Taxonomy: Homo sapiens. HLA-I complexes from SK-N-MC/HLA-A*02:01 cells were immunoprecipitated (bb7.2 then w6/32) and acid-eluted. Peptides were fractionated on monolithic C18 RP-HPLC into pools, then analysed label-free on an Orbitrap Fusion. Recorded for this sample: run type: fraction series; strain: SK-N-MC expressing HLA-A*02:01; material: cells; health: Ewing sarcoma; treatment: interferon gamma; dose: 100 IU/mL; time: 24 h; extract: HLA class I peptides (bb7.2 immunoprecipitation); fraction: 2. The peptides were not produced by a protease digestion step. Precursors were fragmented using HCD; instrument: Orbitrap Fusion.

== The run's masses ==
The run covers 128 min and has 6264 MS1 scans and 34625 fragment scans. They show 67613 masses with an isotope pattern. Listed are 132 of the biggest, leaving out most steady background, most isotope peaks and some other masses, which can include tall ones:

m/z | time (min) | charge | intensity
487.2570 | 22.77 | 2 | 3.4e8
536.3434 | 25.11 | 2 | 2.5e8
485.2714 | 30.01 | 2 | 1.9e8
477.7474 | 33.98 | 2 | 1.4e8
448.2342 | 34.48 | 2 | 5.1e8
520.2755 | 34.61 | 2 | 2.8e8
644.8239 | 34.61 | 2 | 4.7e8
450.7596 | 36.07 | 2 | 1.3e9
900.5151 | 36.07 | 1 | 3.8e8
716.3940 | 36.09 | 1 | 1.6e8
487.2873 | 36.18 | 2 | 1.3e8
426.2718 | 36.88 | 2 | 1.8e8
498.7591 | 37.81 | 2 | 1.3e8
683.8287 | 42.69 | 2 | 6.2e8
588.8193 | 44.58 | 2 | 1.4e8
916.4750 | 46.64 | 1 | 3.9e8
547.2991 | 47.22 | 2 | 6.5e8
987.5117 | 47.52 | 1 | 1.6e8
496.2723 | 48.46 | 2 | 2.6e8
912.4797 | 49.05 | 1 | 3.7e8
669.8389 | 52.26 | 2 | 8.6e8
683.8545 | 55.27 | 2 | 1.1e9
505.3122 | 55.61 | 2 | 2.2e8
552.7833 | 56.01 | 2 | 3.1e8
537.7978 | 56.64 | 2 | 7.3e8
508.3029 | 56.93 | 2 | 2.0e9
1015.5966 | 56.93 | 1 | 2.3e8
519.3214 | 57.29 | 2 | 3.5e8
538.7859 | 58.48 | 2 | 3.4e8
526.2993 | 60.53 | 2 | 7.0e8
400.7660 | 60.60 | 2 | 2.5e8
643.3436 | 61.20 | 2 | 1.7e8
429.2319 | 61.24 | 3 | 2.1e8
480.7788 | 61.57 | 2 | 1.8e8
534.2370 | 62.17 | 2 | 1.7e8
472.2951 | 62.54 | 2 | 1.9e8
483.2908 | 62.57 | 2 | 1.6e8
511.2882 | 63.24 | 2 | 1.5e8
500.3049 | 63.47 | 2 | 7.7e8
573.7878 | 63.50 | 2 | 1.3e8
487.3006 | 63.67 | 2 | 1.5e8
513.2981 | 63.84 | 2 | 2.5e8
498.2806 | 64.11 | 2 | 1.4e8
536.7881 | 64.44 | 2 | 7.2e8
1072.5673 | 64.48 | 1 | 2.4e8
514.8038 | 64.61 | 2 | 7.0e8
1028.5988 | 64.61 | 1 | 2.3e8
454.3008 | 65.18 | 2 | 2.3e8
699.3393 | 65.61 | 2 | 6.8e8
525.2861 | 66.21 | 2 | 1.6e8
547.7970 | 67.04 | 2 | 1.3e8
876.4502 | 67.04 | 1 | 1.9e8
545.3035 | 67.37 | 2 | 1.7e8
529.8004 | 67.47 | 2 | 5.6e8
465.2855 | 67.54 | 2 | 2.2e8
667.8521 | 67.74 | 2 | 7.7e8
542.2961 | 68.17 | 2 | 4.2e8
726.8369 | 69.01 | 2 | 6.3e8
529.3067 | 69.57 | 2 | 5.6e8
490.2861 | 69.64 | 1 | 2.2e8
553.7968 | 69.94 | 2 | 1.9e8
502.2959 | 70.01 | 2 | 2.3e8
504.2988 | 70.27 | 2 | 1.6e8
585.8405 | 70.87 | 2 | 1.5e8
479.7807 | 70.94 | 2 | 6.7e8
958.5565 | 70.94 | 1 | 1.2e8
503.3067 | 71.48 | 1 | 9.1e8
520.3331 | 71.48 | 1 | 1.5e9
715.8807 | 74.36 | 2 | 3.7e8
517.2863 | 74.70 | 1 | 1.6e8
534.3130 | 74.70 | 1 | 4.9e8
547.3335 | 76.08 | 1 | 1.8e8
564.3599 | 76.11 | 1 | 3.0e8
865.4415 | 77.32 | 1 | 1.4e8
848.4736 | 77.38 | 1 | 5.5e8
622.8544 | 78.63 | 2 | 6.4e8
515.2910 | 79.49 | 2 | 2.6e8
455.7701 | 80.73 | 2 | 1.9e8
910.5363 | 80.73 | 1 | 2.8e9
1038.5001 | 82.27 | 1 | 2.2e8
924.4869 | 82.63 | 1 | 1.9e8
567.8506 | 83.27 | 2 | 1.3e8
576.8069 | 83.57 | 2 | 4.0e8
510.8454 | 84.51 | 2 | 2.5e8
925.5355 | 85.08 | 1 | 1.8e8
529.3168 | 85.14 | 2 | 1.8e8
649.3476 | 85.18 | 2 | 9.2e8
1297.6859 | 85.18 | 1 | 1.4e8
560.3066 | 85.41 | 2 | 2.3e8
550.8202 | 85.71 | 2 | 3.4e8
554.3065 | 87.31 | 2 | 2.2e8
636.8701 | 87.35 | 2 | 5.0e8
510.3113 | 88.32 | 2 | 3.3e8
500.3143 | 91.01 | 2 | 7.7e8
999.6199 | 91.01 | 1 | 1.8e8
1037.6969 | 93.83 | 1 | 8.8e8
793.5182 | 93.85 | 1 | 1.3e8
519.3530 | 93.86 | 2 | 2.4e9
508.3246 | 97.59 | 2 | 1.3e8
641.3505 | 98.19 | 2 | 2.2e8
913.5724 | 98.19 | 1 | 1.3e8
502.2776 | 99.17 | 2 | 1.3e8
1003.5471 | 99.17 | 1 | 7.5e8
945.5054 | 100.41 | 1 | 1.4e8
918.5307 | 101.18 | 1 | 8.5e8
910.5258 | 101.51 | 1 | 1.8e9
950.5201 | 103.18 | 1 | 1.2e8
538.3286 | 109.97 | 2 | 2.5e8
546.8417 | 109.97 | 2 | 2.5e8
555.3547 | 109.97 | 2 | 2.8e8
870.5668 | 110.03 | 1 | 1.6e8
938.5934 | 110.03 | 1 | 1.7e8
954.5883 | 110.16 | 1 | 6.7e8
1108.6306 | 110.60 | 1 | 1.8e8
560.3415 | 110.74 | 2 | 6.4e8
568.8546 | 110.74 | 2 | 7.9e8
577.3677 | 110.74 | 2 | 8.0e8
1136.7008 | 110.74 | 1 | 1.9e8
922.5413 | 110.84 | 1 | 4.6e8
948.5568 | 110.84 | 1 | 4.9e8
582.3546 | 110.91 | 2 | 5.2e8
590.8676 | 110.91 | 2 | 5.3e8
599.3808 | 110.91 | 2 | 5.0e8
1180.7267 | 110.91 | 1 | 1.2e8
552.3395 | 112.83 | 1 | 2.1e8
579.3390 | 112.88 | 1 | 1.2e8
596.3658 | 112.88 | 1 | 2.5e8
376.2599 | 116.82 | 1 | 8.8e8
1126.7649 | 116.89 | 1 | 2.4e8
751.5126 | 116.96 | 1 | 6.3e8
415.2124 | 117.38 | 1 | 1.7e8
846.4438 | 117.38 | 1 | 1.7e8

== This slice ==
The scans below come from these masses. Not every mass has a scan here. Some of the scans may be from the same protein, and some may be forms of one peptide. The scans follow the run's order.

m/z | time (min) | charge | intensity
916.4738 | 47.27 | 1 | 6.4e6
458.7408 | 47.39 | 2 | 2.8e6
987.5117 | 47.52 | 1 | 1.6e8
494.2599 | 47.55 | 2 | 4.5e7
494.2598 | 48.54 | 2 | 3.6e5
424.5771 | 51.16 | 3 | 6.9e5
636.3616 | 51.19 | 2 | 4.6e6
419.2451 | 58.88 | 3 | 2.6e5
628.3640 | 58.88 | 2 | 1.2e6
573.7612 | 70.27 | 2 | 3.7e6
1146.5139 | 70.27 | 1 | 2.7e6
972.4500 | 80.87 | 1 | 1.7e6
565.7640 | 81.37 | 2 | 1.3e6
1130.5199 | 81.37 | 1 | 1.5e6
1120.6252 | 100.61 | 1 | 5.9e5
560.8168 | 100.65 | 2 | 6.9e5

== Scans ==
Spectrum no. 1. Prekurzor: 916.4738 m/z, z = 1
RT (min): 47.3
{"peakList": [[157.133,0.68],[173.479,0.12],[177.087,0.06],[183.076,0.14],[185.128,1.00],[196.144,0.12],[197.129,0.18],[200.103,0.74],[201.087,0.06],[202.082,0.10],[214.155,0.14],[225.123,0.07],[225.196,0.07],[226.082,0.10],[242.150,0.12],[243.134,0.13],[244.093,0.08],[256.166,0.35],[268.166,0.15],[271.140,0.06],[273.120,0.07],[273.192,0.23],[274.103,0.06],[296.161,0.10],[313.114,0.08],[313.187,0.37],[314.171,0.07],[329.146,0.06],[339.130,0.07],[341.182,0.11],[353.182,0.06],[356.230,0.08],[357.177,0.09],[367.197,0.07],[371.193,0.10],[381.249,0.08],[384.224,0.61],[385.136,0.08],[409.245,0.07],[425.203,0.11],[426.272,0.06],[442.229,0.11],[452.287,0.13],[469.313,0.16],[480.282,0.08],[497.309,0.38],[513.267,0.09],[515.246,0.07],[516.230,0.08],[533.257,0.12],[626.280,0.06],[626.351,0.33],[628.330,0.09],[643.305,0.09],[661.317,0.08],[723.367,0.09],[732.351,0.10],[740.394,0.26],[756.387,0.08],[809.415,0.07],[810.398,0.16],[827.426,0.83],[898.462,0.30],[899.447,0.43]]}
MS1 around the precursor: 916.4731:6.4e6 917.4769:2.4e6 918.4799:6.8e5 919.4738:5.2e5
First choice: ALAQIENSA (confidence 99%)
Ion assignments: y2 (177.09); y5 (533.26); y6 (661.32); y7 (732.35); b2 (185.13); b3 (256.17); b4 (384.22); b5 (497.31); b6 (626.35); b7 (740.39); b8 (827.43); y3-H2O (273.12); y5-H2O (515.25); y5-NH3 (516.23); y6-H2O (643.31); b4-NH3 (367.20); b5-NH3 (480.28); b7-NH3 (723.37); b8-H2O (809.42); b8-NH3 (810.40); a2 (157.13); a4 (356.23); a5 (469.31); prec-H2O (898.46); prec-NH3 (899.45); int AQ (200.10); int NS (202.08); int QI-CO (214.16); int IE-H2O (225.12); int EN-H2O (226.08); int QI (242.15); int IE (243.13); int EN (244.09); int LAQ (313.19); int QIE-H2O (353.18); int IEN (357.18); int QIE (371.19); int LAQI (426.27); int AQIE (442.23)

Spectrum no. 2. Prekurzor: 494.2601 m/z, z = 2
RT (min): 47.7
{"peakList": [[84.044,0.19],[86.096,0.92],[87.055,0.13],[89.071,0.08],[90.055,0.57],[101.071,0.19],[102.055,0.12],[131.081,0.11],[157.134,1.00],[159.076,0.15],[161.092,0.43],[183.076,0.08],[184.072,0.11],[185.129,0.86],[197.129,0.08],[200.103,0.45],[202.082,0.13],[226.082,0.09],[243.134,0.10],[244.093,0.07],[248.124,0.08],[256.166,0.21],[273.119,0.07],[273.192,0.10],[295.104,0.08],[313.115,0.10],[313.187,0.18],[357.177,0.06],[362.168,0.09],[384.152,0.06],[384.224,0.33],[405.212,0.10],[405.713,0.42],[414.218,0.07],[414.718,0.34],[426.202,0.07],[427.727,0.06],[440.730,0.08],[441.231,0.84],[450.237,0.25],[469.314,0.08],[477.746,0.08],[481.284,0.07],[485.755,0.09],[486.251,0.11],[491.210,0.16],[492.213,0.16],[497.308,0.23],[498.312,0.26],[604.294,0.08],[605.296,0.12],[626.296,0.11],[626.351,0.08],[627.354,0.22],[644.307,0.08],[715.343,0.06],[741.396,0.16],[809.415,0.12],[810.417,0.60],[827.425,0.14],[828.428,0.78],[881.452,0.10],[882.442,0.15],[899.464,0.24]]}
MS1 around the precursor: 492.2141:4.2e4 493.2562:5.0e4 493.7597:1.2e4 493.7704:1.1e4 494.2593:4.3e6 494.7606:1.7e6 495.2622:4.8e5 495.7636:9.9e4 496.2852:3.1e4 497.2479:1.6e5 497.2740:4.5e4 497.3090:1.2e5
Compared with scan 1, this peptide measures about 71.04 Da heavier. The peaks in common include that scan's b2, b3, b4, b5, b6 and b8. Shifted by that mass: scan 1's y2 to 248.12 (y3 here), y5 to 604.29 (y6 here).
First choice: ALAQIENSAA (confidence 99%)
Ion assignments: y1 (90.06); y2 (161.09); y3 (248.12); y4 (362.17); y5 (491.21); y6 (604.29); b2 (185.13); b3 (256.17); b4 (384.22); b5 (497.31); b6 (626.35); b8 (827.43); b8-H2O (809.42); a2 (157.13); a5 (469.31); int SA-CO (131.08); int SA (159.08); int NS-H2O (184.07); int AQ (200.10); int NS (202.08); int EN-H2O (226.08); int IE (243.13); int EN (244.09); int NSA (273.12); int LAQ (313.19); int IEN (357.18); imm(E-H2O) (84.04); imm(L/I) (86.10); imm(N) (87.06); imm(Q) (101.07); imm(E) (102.06)

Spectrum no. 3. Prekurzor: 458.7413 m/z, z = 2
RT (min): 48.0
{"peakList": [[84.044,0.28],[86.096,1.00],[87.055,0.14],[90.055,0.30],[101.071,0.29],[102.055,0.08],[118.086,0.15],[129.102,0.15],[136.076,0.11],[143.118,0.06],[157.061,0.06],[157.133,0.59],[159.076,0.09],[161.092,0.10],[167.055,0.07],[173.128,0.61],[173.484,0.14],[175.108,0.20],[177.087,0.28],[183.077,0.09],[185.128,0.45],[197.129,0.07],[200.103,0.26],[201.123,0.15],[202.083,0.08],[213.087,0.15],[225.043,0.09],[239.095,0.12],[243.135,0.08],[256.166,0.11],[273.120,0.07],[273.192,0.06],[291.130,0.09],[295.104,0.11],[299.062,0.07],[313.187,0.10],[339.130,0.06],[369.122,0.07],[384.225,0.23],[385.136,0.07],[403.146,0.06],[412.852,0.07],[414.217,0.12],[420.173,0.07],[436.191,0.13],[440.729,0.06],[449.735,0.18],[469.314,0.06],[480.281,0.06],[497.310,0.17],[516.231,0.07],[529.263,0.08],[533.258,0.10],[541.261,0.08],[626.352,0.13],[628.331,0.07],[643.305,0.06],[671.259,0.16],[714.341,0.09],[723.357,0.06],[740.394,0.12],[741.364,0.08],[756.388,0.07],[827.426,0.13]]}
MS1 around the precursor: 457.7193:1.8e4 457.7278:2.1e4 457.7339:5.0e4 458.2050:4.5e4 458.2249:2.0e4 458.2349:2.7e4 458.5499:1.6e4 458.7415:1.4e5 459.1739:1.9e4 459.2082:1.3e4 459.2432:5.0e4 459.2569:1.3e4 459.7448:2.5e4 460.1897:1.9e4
Same neutral mass as scan 1, in a different charge state. The peaks in common include that scan's b3, b4, b5, b6, b7, b8, y2 and y5.
First choice: ALAQIENSA (confidence 99%)
Ion assignments: y1 (90.06); y2 (177.09); y3 (291.13); y4 (420.17); y5 (533.26); b2 (185.13); b3 (256.17); b4 (384.23); b5 (497.31); b6 (626.35); b7 (740.39); b8 (827.43); y2-H2O (159.08); y3-H2O (273.12); y4-NH3 (403.15); y5-NH3 (516.23); y6-H2O (643.31); y7-H2O (714.34); b5-NH3 (480.28); a2 (157.13); a5 (469.31); prec-H2O++ (449.74); int AQ (200.10); int NS (202.08); int IE (243.14); int LAQ (313.19); imm(E-H2O) (84.04); imm(L/I) (86.10); imm(N) (87.06); imm(Q) (101.07); imm(E) (102.06)

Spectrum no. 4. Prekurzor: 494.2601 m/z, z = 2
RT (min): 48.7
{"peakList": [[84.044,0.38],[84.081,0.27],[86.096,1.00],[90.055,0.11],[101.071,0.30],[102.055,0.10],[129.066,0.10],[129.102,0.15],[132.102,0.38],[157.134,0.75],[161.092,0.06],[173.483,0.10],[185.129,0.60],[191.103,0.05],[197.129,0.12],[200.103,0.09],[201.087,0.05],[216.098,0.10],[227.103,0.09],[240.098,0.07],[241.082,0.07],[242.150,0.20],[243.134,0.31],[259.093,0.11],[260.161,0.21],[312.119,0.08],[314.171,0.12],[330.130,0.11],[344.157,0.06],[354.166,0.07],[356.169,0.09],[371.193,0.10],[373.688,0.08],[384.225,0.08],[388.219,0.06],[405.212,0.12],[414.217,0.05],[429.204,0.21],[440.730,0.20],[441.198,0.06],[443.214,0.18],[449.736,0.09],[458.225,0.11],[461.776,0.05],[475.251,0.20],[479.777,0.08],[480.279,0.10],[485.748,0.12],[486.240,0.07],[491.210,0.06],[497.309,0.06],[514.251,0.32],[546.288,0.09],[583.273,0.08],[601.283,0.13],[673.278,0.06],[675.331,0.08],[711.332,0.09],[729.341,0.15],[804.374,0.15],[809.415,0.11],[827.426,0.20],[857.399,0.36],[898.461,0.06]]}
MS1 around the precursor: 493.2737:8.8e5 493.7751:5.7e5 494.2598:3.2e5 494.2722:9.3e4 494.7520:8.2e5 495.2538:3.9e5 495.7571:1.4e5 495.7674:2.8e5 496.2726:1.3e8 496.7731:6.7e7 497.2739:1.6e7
The same precursor as scan 2. Shared peaks include that scan's b2, b4, b5, b8, y1, y2 and y5.
First choice: ALAQIENSAA (confidence 99%)
Ion assignments: y1 (90.06); y2 (161.09); y5 (491.21); b2 (185.13); b4 (384.23); b5 (497.31); b8 (827.43); b9 (898.46); y4-H2O (344.16); b5-NH3 (480.28); b8-H2O (809.42); a2 (157.13); prec-NH3++ (485.75); int QIE (371.19); imm(E-H2O) (84.04); imm(L/I) (86.10); imm(Q) (101.07); imm(E) (102.06)
Looks chimeric with: ALEEASQQL, charge 2, m/z 494.75; its peaks: y1 (132.10); y2 (260.16); b3 (314.17); y3 (388.22); b4 (443.21); y4 (475.25); b5 (514.25); y5 (546.29); b6 (601.28); y6 (675.33); b7 (729.34); y7 (804.37); b8 (857.40)

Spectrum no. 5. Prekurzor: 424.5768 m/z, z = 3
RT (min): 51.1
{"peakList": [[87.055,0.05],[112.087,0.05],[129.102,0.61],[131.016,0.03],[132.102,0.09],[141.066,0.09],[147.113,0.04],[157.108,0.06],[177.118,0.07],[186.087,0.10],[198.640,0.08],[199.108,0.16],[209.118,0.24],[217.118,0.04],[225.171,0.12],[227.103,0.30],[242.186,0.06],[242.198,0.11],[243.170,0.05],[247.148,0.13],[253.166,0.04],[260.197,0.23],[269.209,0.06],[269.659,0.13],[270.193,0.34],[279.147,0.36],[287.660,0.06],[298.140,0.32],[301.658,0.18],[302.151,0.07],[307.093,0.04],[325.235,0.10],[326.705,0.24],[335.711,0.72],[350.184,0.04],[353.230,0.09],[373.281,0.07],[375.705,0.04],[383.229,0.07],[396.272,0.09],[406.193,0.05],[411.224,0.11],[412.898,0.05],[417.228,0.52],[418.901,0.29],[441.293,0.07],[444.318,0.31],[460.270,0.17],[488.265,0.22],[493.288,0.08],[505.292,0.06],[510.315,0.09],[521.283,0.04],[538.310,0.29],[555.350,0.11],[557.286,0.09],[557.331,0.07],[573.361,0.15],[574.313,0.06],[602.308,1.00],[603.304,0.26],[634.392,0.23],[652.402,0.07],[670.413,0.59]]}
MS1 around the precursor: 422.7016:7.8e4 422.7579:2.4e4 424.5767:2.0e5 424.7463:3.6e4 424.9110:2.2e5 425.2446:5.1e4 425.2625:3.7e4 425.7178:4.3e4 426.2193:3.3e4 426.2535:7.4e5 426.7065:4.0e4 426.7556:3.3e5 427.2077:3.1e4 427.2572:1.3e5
First choice: RLM(ox)ANPEALKI (confidence 99%)
Ion assignments: y1 (132.10); y2 (260.20); y3 (373.28); y4 (444.32); y5 (573.36); y6 (670.41); y6++ (335.71); b2 (270.19); b3 (417.23); b3++ (209.12); b4 (488.27); b5 (602.31); b5++ (301.66); b6++ (350.18); y2-H2O (242.19); y2-NH3 (243.17); y5-H2O (555.35); y6-H2O (652.40); y6-H2O++ (326.71); b2-NH3 (253.17); b3-CH4SO (353.23); b5-CH4SO (538.31); b7-NH3++ (406.19); a2 (242.20); a4 (460.27); a5 (574.31); prec-NH3+++ (418.90); int AN (186.09); int PE-CO (199.11); int PE (227.10); int PEA (298.14); int PEAL (411.22); imm(N) (87.06); imm(R-NH3) (112.09)

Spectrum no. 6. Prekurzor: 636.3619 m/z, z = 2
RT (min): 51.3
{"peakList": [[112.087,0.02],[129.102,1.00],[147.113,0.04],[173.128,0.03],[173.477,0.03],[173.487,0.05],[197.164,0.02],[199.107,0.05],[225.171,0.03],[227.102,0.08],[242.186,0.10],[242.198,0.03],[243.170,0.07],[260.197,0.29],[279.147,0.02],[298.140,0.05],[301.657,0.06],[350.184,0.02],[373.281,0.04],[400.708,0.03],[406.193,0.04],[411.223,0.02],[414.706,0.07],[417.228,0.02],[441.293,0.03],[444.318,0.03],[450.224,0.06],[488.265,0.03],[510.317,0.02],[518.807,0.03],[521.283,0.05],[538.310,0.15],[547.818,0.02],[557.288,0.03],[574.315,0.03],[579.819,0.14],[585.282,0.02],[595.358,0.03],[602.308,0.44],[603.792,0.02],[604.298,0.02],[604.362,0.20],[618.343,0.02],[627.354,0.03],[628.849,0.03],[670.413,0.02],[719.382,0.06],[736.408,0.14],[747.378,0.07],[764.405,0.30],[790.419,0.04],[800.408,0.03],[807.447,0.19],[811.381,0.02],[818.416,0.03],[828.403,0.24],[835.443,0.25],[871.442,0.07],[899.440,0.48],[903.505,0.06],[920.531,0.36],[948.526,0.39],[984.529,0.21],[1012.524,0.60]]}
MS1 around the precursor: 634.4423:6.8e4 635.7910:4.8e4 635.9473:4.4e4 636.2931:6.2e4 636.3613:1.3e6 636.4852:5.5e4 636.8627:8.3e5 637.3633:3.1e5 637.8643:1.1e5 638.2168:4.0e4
The same neutral mass as scan 5, at another charge and at about the same time. The peaks in common include that scan's b4, b5, b5++, b6++, y2, y3, y4 and y6.
First choice: RLM(ox)ANPEALKI (confidence 99%)
Ion assignments: y2 (260.20); y3 (373.28); y4 (444.32); y6 (670.41); b3 (417.23); b4 (488.27); b5 (602.31); b5++ (301.66); b6++ (350.18); b7 (828.40); b7++ (414.71); b8 (899.44); b8++ (450.22); b9 (1012.52); y2-H2O (242.19); y2-NH3 (243.17); b5-CH4SO (538.31); b5-NH3 (585.28); b7-CH4SO (764.41); b7-NH3 (811.38); b7-NH3++ (406.19); b8-CH4SO (835.44); b9-CH4SO (948.53); a2 (242.20); a5 (574.32); a7 (800.41); a8 (871.44); a9 (984.53); prec-CH4SO++ (604.36); prec-H2O++ (627.35); int PEA (298.14); int PEAL (411.22); imm(R-NH3) (112.09)

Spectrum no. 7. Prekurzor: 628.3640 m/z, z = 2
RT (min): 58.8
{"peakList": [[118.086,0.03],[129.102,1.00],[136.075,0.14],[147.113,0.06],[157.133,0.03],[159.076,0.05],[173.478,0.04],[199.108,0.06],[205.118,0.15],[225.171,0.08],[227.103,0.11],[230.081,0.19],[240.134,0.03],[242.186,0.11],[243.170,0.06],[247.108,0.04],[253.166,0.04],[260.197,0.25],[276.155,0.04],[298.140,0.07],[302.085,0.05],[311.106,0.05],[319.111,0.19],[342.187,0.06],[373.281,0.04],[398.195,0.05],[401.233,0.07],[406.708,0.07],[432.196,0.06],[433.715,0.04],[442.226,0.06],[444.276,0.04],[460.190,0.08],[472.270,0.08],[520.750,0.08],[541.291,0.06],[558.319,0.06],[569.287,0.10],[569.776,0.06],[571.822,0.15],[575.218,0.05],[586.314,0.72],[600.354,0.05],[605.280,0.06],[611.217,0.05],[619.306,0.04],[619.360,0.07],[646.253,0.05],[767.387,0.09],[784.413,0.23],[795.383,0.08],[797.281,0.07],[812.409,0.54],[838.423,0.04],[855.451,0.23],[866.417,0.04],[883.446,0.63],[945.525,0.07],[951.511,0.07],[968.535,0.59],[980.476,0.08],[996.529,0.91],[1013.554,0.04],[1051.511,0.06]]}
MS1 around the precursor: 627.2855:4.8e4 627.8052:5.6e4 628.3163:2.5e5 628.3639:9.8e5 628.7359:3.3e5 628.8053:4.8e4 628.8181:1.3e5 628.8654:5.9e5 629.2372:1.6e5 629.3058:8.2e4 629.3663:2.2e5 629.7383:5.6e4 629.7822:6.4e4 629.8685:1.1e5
Compared with scan 5, this peptide measures about 16.00 Da lighter. Shared peaks include scan 5's y2 and y3. Shifted by that mass, divided by the ion's charge: that scan's b3 to 401.23, b4 to 472.27, b5 to 586.31, b6++ to 342.19.
First choice: RLMANPEALKI (confidence 99%)
Ion assignments: y2 (260.20); y3 (373.28); b3 (401.23); b4 (472.27); b5 (586.31); b6++ (342.19); b7 (812.41); b7++ (406.71); b8 (883.45); b8++ (442.23); b9 (996.53); y2-H2O (242.19); y2-NH3 (243.17); b2-NH3 (253.17); b5-NH3 (569.29); b7-NH3 (795.38); b7-NH3++ (398.20); b8-NH3 (866.42); b8-NH3++ (433.72); a4 (444.28); a5 (558.32); a7 (784.41); a8 (855.45); a9 (968.54); prec-H2O++ (619.36); int PE-CO (199.11); int PE (227.10); int PEA (298.14)
Looks chimeric with: YM(ox)GEEKLIASV, charge 2, m/z 628.32; its peaks: y1 (118.09); y2 (205.12); y3 (276.16); b2 (311.11); y9 (945.53); b8 (980.48); b9 (1051.51)

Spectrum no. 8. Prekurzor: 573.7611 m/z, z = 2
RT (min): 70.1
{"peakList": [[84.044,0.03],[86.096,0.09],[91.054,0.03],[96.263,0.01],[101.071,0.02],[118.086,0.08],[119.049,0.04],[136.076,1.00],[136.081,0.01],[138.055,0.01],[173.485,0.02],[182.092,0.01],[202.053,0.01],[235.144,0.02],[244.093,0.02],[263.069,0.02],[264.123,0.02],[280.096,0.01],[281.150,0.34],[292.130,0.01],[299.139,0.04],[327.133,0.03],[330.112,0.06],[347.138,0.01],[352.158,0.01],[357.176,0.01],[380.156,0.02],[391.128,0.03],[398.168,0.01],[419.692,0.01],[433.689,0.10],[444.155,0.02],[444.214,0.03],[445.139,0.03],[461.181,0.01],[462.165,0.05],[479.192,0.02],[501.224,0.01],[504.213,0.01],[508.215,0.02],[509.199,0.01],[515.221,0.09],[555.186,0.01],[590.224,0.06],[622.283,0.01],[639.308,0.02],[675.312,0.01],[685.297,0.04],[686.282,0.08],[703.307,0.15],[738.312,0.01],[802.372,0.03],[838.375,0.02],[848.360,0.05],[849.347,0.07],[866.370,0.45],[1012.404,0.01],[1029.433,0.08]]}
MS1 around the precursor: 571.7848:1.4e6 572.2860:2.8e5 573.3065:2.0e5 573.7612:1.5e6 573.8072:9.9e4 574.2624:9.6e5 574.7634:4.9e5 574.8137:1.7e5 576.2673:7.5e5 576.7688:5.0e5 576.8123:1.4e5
First choice: QAM(ox)DQLYYV (confidence 99%)
Ion assignments: y1 (118.09); y2 (281.15); y3 (444.21); b3 (347.14); b4 (462.17); b5 (590.22); b6 (703.31); b7 (866.37); b8 (1029.43); b2-H2O (182.09); b3-NH3 (330.11); b4-CH4SO (398.17); b4-H2O (444.16); b4-NH3 (445.14); b6-CH4SO (639.31); b6-H2O (685.30); b6-NH3 (686.28); b7-CH4SO (802.37); b7-H2O (848.36); b7-NH3 (849.35); b8-NH3 (1012.40); a1 (101.07); a6 (675.31); a7 (838.38); int DQ (244.09); int M(ox)D (263.07); int YY-CO (299.14); int YY (327.13); int DQL (357.18); int M(ox)DQ (391.13); int M(ox)DQL (504.21); imm(Q-NH3) (84.04); imm(L/I) (86.10); imm(Y) (136.08)

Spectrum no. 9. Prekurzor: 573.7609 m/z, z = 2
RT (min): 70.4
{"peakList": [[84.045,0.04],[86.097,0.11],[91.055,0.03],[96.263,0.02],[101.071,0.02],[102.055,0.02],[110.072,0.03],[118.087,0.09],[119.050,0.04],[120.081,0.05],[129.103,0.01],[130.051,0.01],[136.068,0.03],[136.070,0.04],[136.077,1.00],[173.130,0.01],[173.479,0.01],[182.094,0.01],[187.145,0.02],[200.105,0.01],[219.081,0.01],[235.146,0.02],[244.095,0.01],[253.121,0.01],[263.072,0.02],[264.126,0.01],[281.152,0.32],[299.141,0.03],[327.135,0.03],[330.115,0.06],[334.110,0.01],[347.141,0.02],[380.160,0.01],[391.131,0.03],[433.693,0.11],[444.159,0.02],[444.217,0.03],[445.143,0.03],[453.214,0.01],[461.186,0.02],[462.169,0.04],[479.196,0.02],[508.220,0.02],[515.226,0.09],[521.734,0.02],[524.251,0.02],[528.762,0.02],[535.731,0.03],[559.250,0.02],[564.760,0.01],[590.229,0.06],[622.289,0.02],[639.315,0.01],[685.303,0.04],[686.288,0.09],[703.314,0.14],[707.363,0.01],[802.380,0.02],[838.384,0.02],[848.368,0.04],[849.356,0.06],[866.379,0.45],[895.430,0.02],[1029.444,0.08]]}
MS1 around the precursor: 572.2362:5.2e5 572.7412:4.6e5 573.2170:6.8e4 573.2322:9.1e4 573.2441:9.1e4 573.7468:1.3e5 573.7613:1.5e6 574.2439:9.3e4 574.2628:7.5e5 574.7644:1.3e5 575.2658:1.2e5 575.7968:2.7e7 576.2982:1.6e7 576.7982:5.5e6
The same precursor as scan 8 and at about the same time. The peaks in common include that scan's b4, b5, b6, b7, b8, y1, y2 and y3.
First choice: QAM(ox)DQLYYV (confidence 99%)
Ion assignments: y1 (118.09); y2 (281.15); y3 (444.22); b2 (200.11); b3 (347.14); b4 (462.17); b5 (590.23); b6 (703.31); b7 (866.38); b8 (1029.44); b2-H2O (182.09); b3-NH3 (330.12); b4-H2O (444.16); b4-NH3 (445.14); b6-CH4SO (639.32); b6-H2O (685.30); b6-NH3 (686.29); b7-CH4SO (802.38); b7-H2O (848.37); b7-NH3 (849.36); a1 (101.07); a7 (838.38); prec-H2O++ (564.76); int AM(ox) (219.08); int DQ (244.10); int M(ox)D (263.07); int YY-CO (299.14); int YY (327.14); int AM(ox)D (334.11); int M(ox)DQ (391.13); imm(Q-NH3) (84.05); imm(L/I) (86.10); imm(Y) (136.08)

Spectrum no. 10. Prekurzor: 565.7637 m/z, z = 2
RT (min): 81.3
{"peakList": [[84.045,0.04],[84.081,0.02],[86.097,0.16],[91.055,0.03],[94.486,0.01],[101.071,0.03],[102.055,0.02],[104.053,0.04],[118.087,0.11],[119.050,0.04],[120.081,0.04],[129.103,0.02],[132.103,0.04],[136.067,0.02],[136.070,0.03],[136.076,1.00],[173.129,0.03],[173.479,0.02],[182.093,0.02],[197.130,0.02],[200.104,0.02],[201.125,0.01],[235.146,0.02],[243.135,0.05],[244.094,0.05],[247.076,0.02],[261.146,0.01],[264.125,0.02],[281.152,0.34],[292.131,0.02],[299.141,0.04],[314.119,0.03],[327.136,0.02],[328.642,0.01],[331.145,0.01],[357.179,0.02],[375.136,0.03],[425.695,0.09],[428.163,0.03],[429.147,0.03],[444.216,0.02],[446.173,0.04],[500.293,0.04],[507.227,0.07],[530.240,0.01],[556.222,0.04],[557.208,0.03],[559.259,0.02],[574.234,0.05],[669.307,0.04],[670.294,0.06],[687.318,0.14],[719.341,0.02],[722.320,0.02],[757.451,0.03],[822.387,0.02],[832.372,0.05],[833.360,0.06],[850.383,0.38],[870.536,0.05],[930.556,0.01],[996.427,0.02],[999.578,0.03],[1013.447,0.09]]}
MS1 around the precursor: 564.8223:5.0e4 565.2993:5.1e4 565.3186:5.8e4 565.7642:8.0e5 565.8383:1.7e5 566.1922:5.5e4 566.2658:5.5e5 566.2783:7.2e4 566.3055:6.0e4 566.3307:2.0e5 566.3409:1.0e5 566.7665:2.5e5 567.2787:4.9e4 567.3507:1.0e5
Relative to scan 9, this peptide measures about 15.99 Da lighter. The peaks in common include scan 9's b2, y1, y2 and y3. Shifted by that mass: scan 9's b3 to 331.15, b4 to 446.17, b5 to 574.23, b6 to 687.32, b7 to 850.38.
First choice: QAMDQLYYV (confidence 99%)
Ion assignments: y1 (118.09); y2 (281.15); y3 (444.22); b2 (200.10); b3 (331.15); b4 (446.17); b5 (574.23); b6 (687.32); b7 (850.38); b8 (1013.45); b2-H2O (182.09); b3-NH3 (314.12); b4-H2O (428.16); b4-NH3 (429.15); b5-H2O (556.22); b5-NH3 (557.21); b6-H2O (669.31); b6-NH3 (670.29); b7-H2O (832.37); b7-NH3 (833.36); b8-NH3 (996.43); a1 (101.07); a7 (822.39); int DQ (244.09); int MD (247.08); int YY-CO (299.14); int YY (327.14); int DQL (357.18); int MDQ (375.14); imm(Q-NH3) (84.05); imm(L/I) (86.10); imm(M) (104.05); imm(Y) (136.08)

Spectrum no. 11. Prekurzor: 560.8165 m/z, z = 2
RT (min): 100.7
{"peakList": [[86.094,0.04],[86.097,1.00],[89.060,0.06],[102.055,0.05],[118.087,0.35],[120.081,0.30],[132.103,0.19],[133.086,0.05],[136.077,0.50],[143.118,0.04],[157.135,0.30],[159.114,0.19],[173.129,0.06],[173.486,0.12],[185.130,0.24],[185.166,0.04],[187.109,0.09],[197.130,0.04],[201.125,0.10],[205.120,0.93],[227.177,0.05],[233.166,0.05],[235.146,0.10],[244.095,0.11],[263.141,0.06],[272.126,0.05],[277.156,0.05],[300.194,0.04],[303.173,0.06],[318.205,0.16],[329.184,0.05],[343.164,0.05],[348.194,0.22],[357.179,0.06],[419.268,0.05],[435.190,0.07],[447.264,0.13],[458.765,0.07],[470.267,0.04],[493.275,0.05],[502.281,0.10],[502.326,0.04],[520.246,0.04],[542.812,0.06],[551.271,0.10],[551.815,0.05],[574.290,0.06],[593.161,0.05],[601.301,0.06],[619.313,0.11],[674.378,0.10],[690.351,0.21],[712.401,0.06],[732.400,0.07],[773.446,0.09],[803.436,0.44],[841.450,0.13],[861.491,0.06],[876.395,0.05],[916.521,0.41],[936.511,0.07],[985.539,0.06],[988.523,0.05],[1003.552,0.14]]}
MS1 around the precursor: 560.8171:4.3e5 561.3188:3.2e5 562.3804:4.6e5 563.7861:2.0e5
First choice: ALYVGDAILSV (confidence 99%)
Ion assignments: y1 (118.09); y2 (205.12); y3 (318.21); y5 (502.33); y7 (674.38); y8 (773.45); y9 (936.51); b2 (185.13); b3 (348.19); b4 (447.26); b6 (619.31); b7 (690.35); b8 (803.44); b9 (916.52); b10 (1003.55); y2-H2O (187.11); y3-H2O (300.19); b6-H2O (601.30); b10-H2O (985.54); a2 (157.14); a4 (419.27); prec-H2O++ (551.82); int LS-CO (173.13); int LS (201.13); int IL (227.18); int YV-CO (235.15); int GDA (244.10); int YV (263.14); int VGD (272.13); int LY (277.16); int VGDA (343.16); int GDAI (357.18); int YVGD (435.19); imm(L/I) (86.10); imm(Y) (136.08)

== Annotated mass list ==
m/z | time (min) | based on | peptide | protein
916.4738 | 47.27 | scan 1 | ALAQIENSA | GBP1 (or a close relative)
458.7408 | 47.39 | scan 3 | ALAQIENSA | GBP1 (or a close relative)
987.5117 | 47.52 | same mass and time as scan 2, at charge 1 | ALAQIENSAA | GBP1 (or a close relative)
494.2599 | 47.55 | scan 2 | ALAQIENSAA | GBP1 (or a close relative)
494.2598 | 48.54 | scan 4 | ALAQIENSAA | GBP1 (or a close relative)
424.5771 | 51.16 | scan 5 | RLM(ox)ANPEALKI | GBP1
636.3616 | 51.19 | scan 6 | RLM(ox)ANPEALKI | GBP1
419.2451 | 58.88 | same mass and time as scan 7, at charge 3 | RLMANPEALKI | GBP1
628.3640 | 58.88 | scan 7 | RLMANPEALKI | GBP1
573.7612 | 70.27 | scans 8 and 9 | QAM(ox)DQLYYV | GBP1 (or a close relative)
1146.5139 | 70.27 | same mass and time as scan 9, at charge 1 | QAM(ox)DQLYYV | GBP1 (or a close relative)
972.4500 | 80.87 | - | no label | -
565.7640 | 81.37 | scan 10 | QAMDQLYYV | GBP1 (or a close relative)
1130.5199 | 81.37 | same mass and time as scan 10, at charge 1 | QAMDQLYYV | GBP1 (or a close relative)
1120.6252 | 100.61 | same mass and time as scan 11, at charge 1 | ALYVGDAILSV | SNTB1
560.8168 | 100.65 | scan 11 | ALYVGDAILSV | SNTB1

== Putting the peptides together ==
- Scans 1, 2, 3, 4, 5, 6, 7, 8, 9 and 10: 4 peptides of Guanylate-binding protein 1 (GBP1, P32455). These scans cover residues 20-30, 137-145 and 318-327 of its 592 residues. 3 of the peptides could also come from a close relative.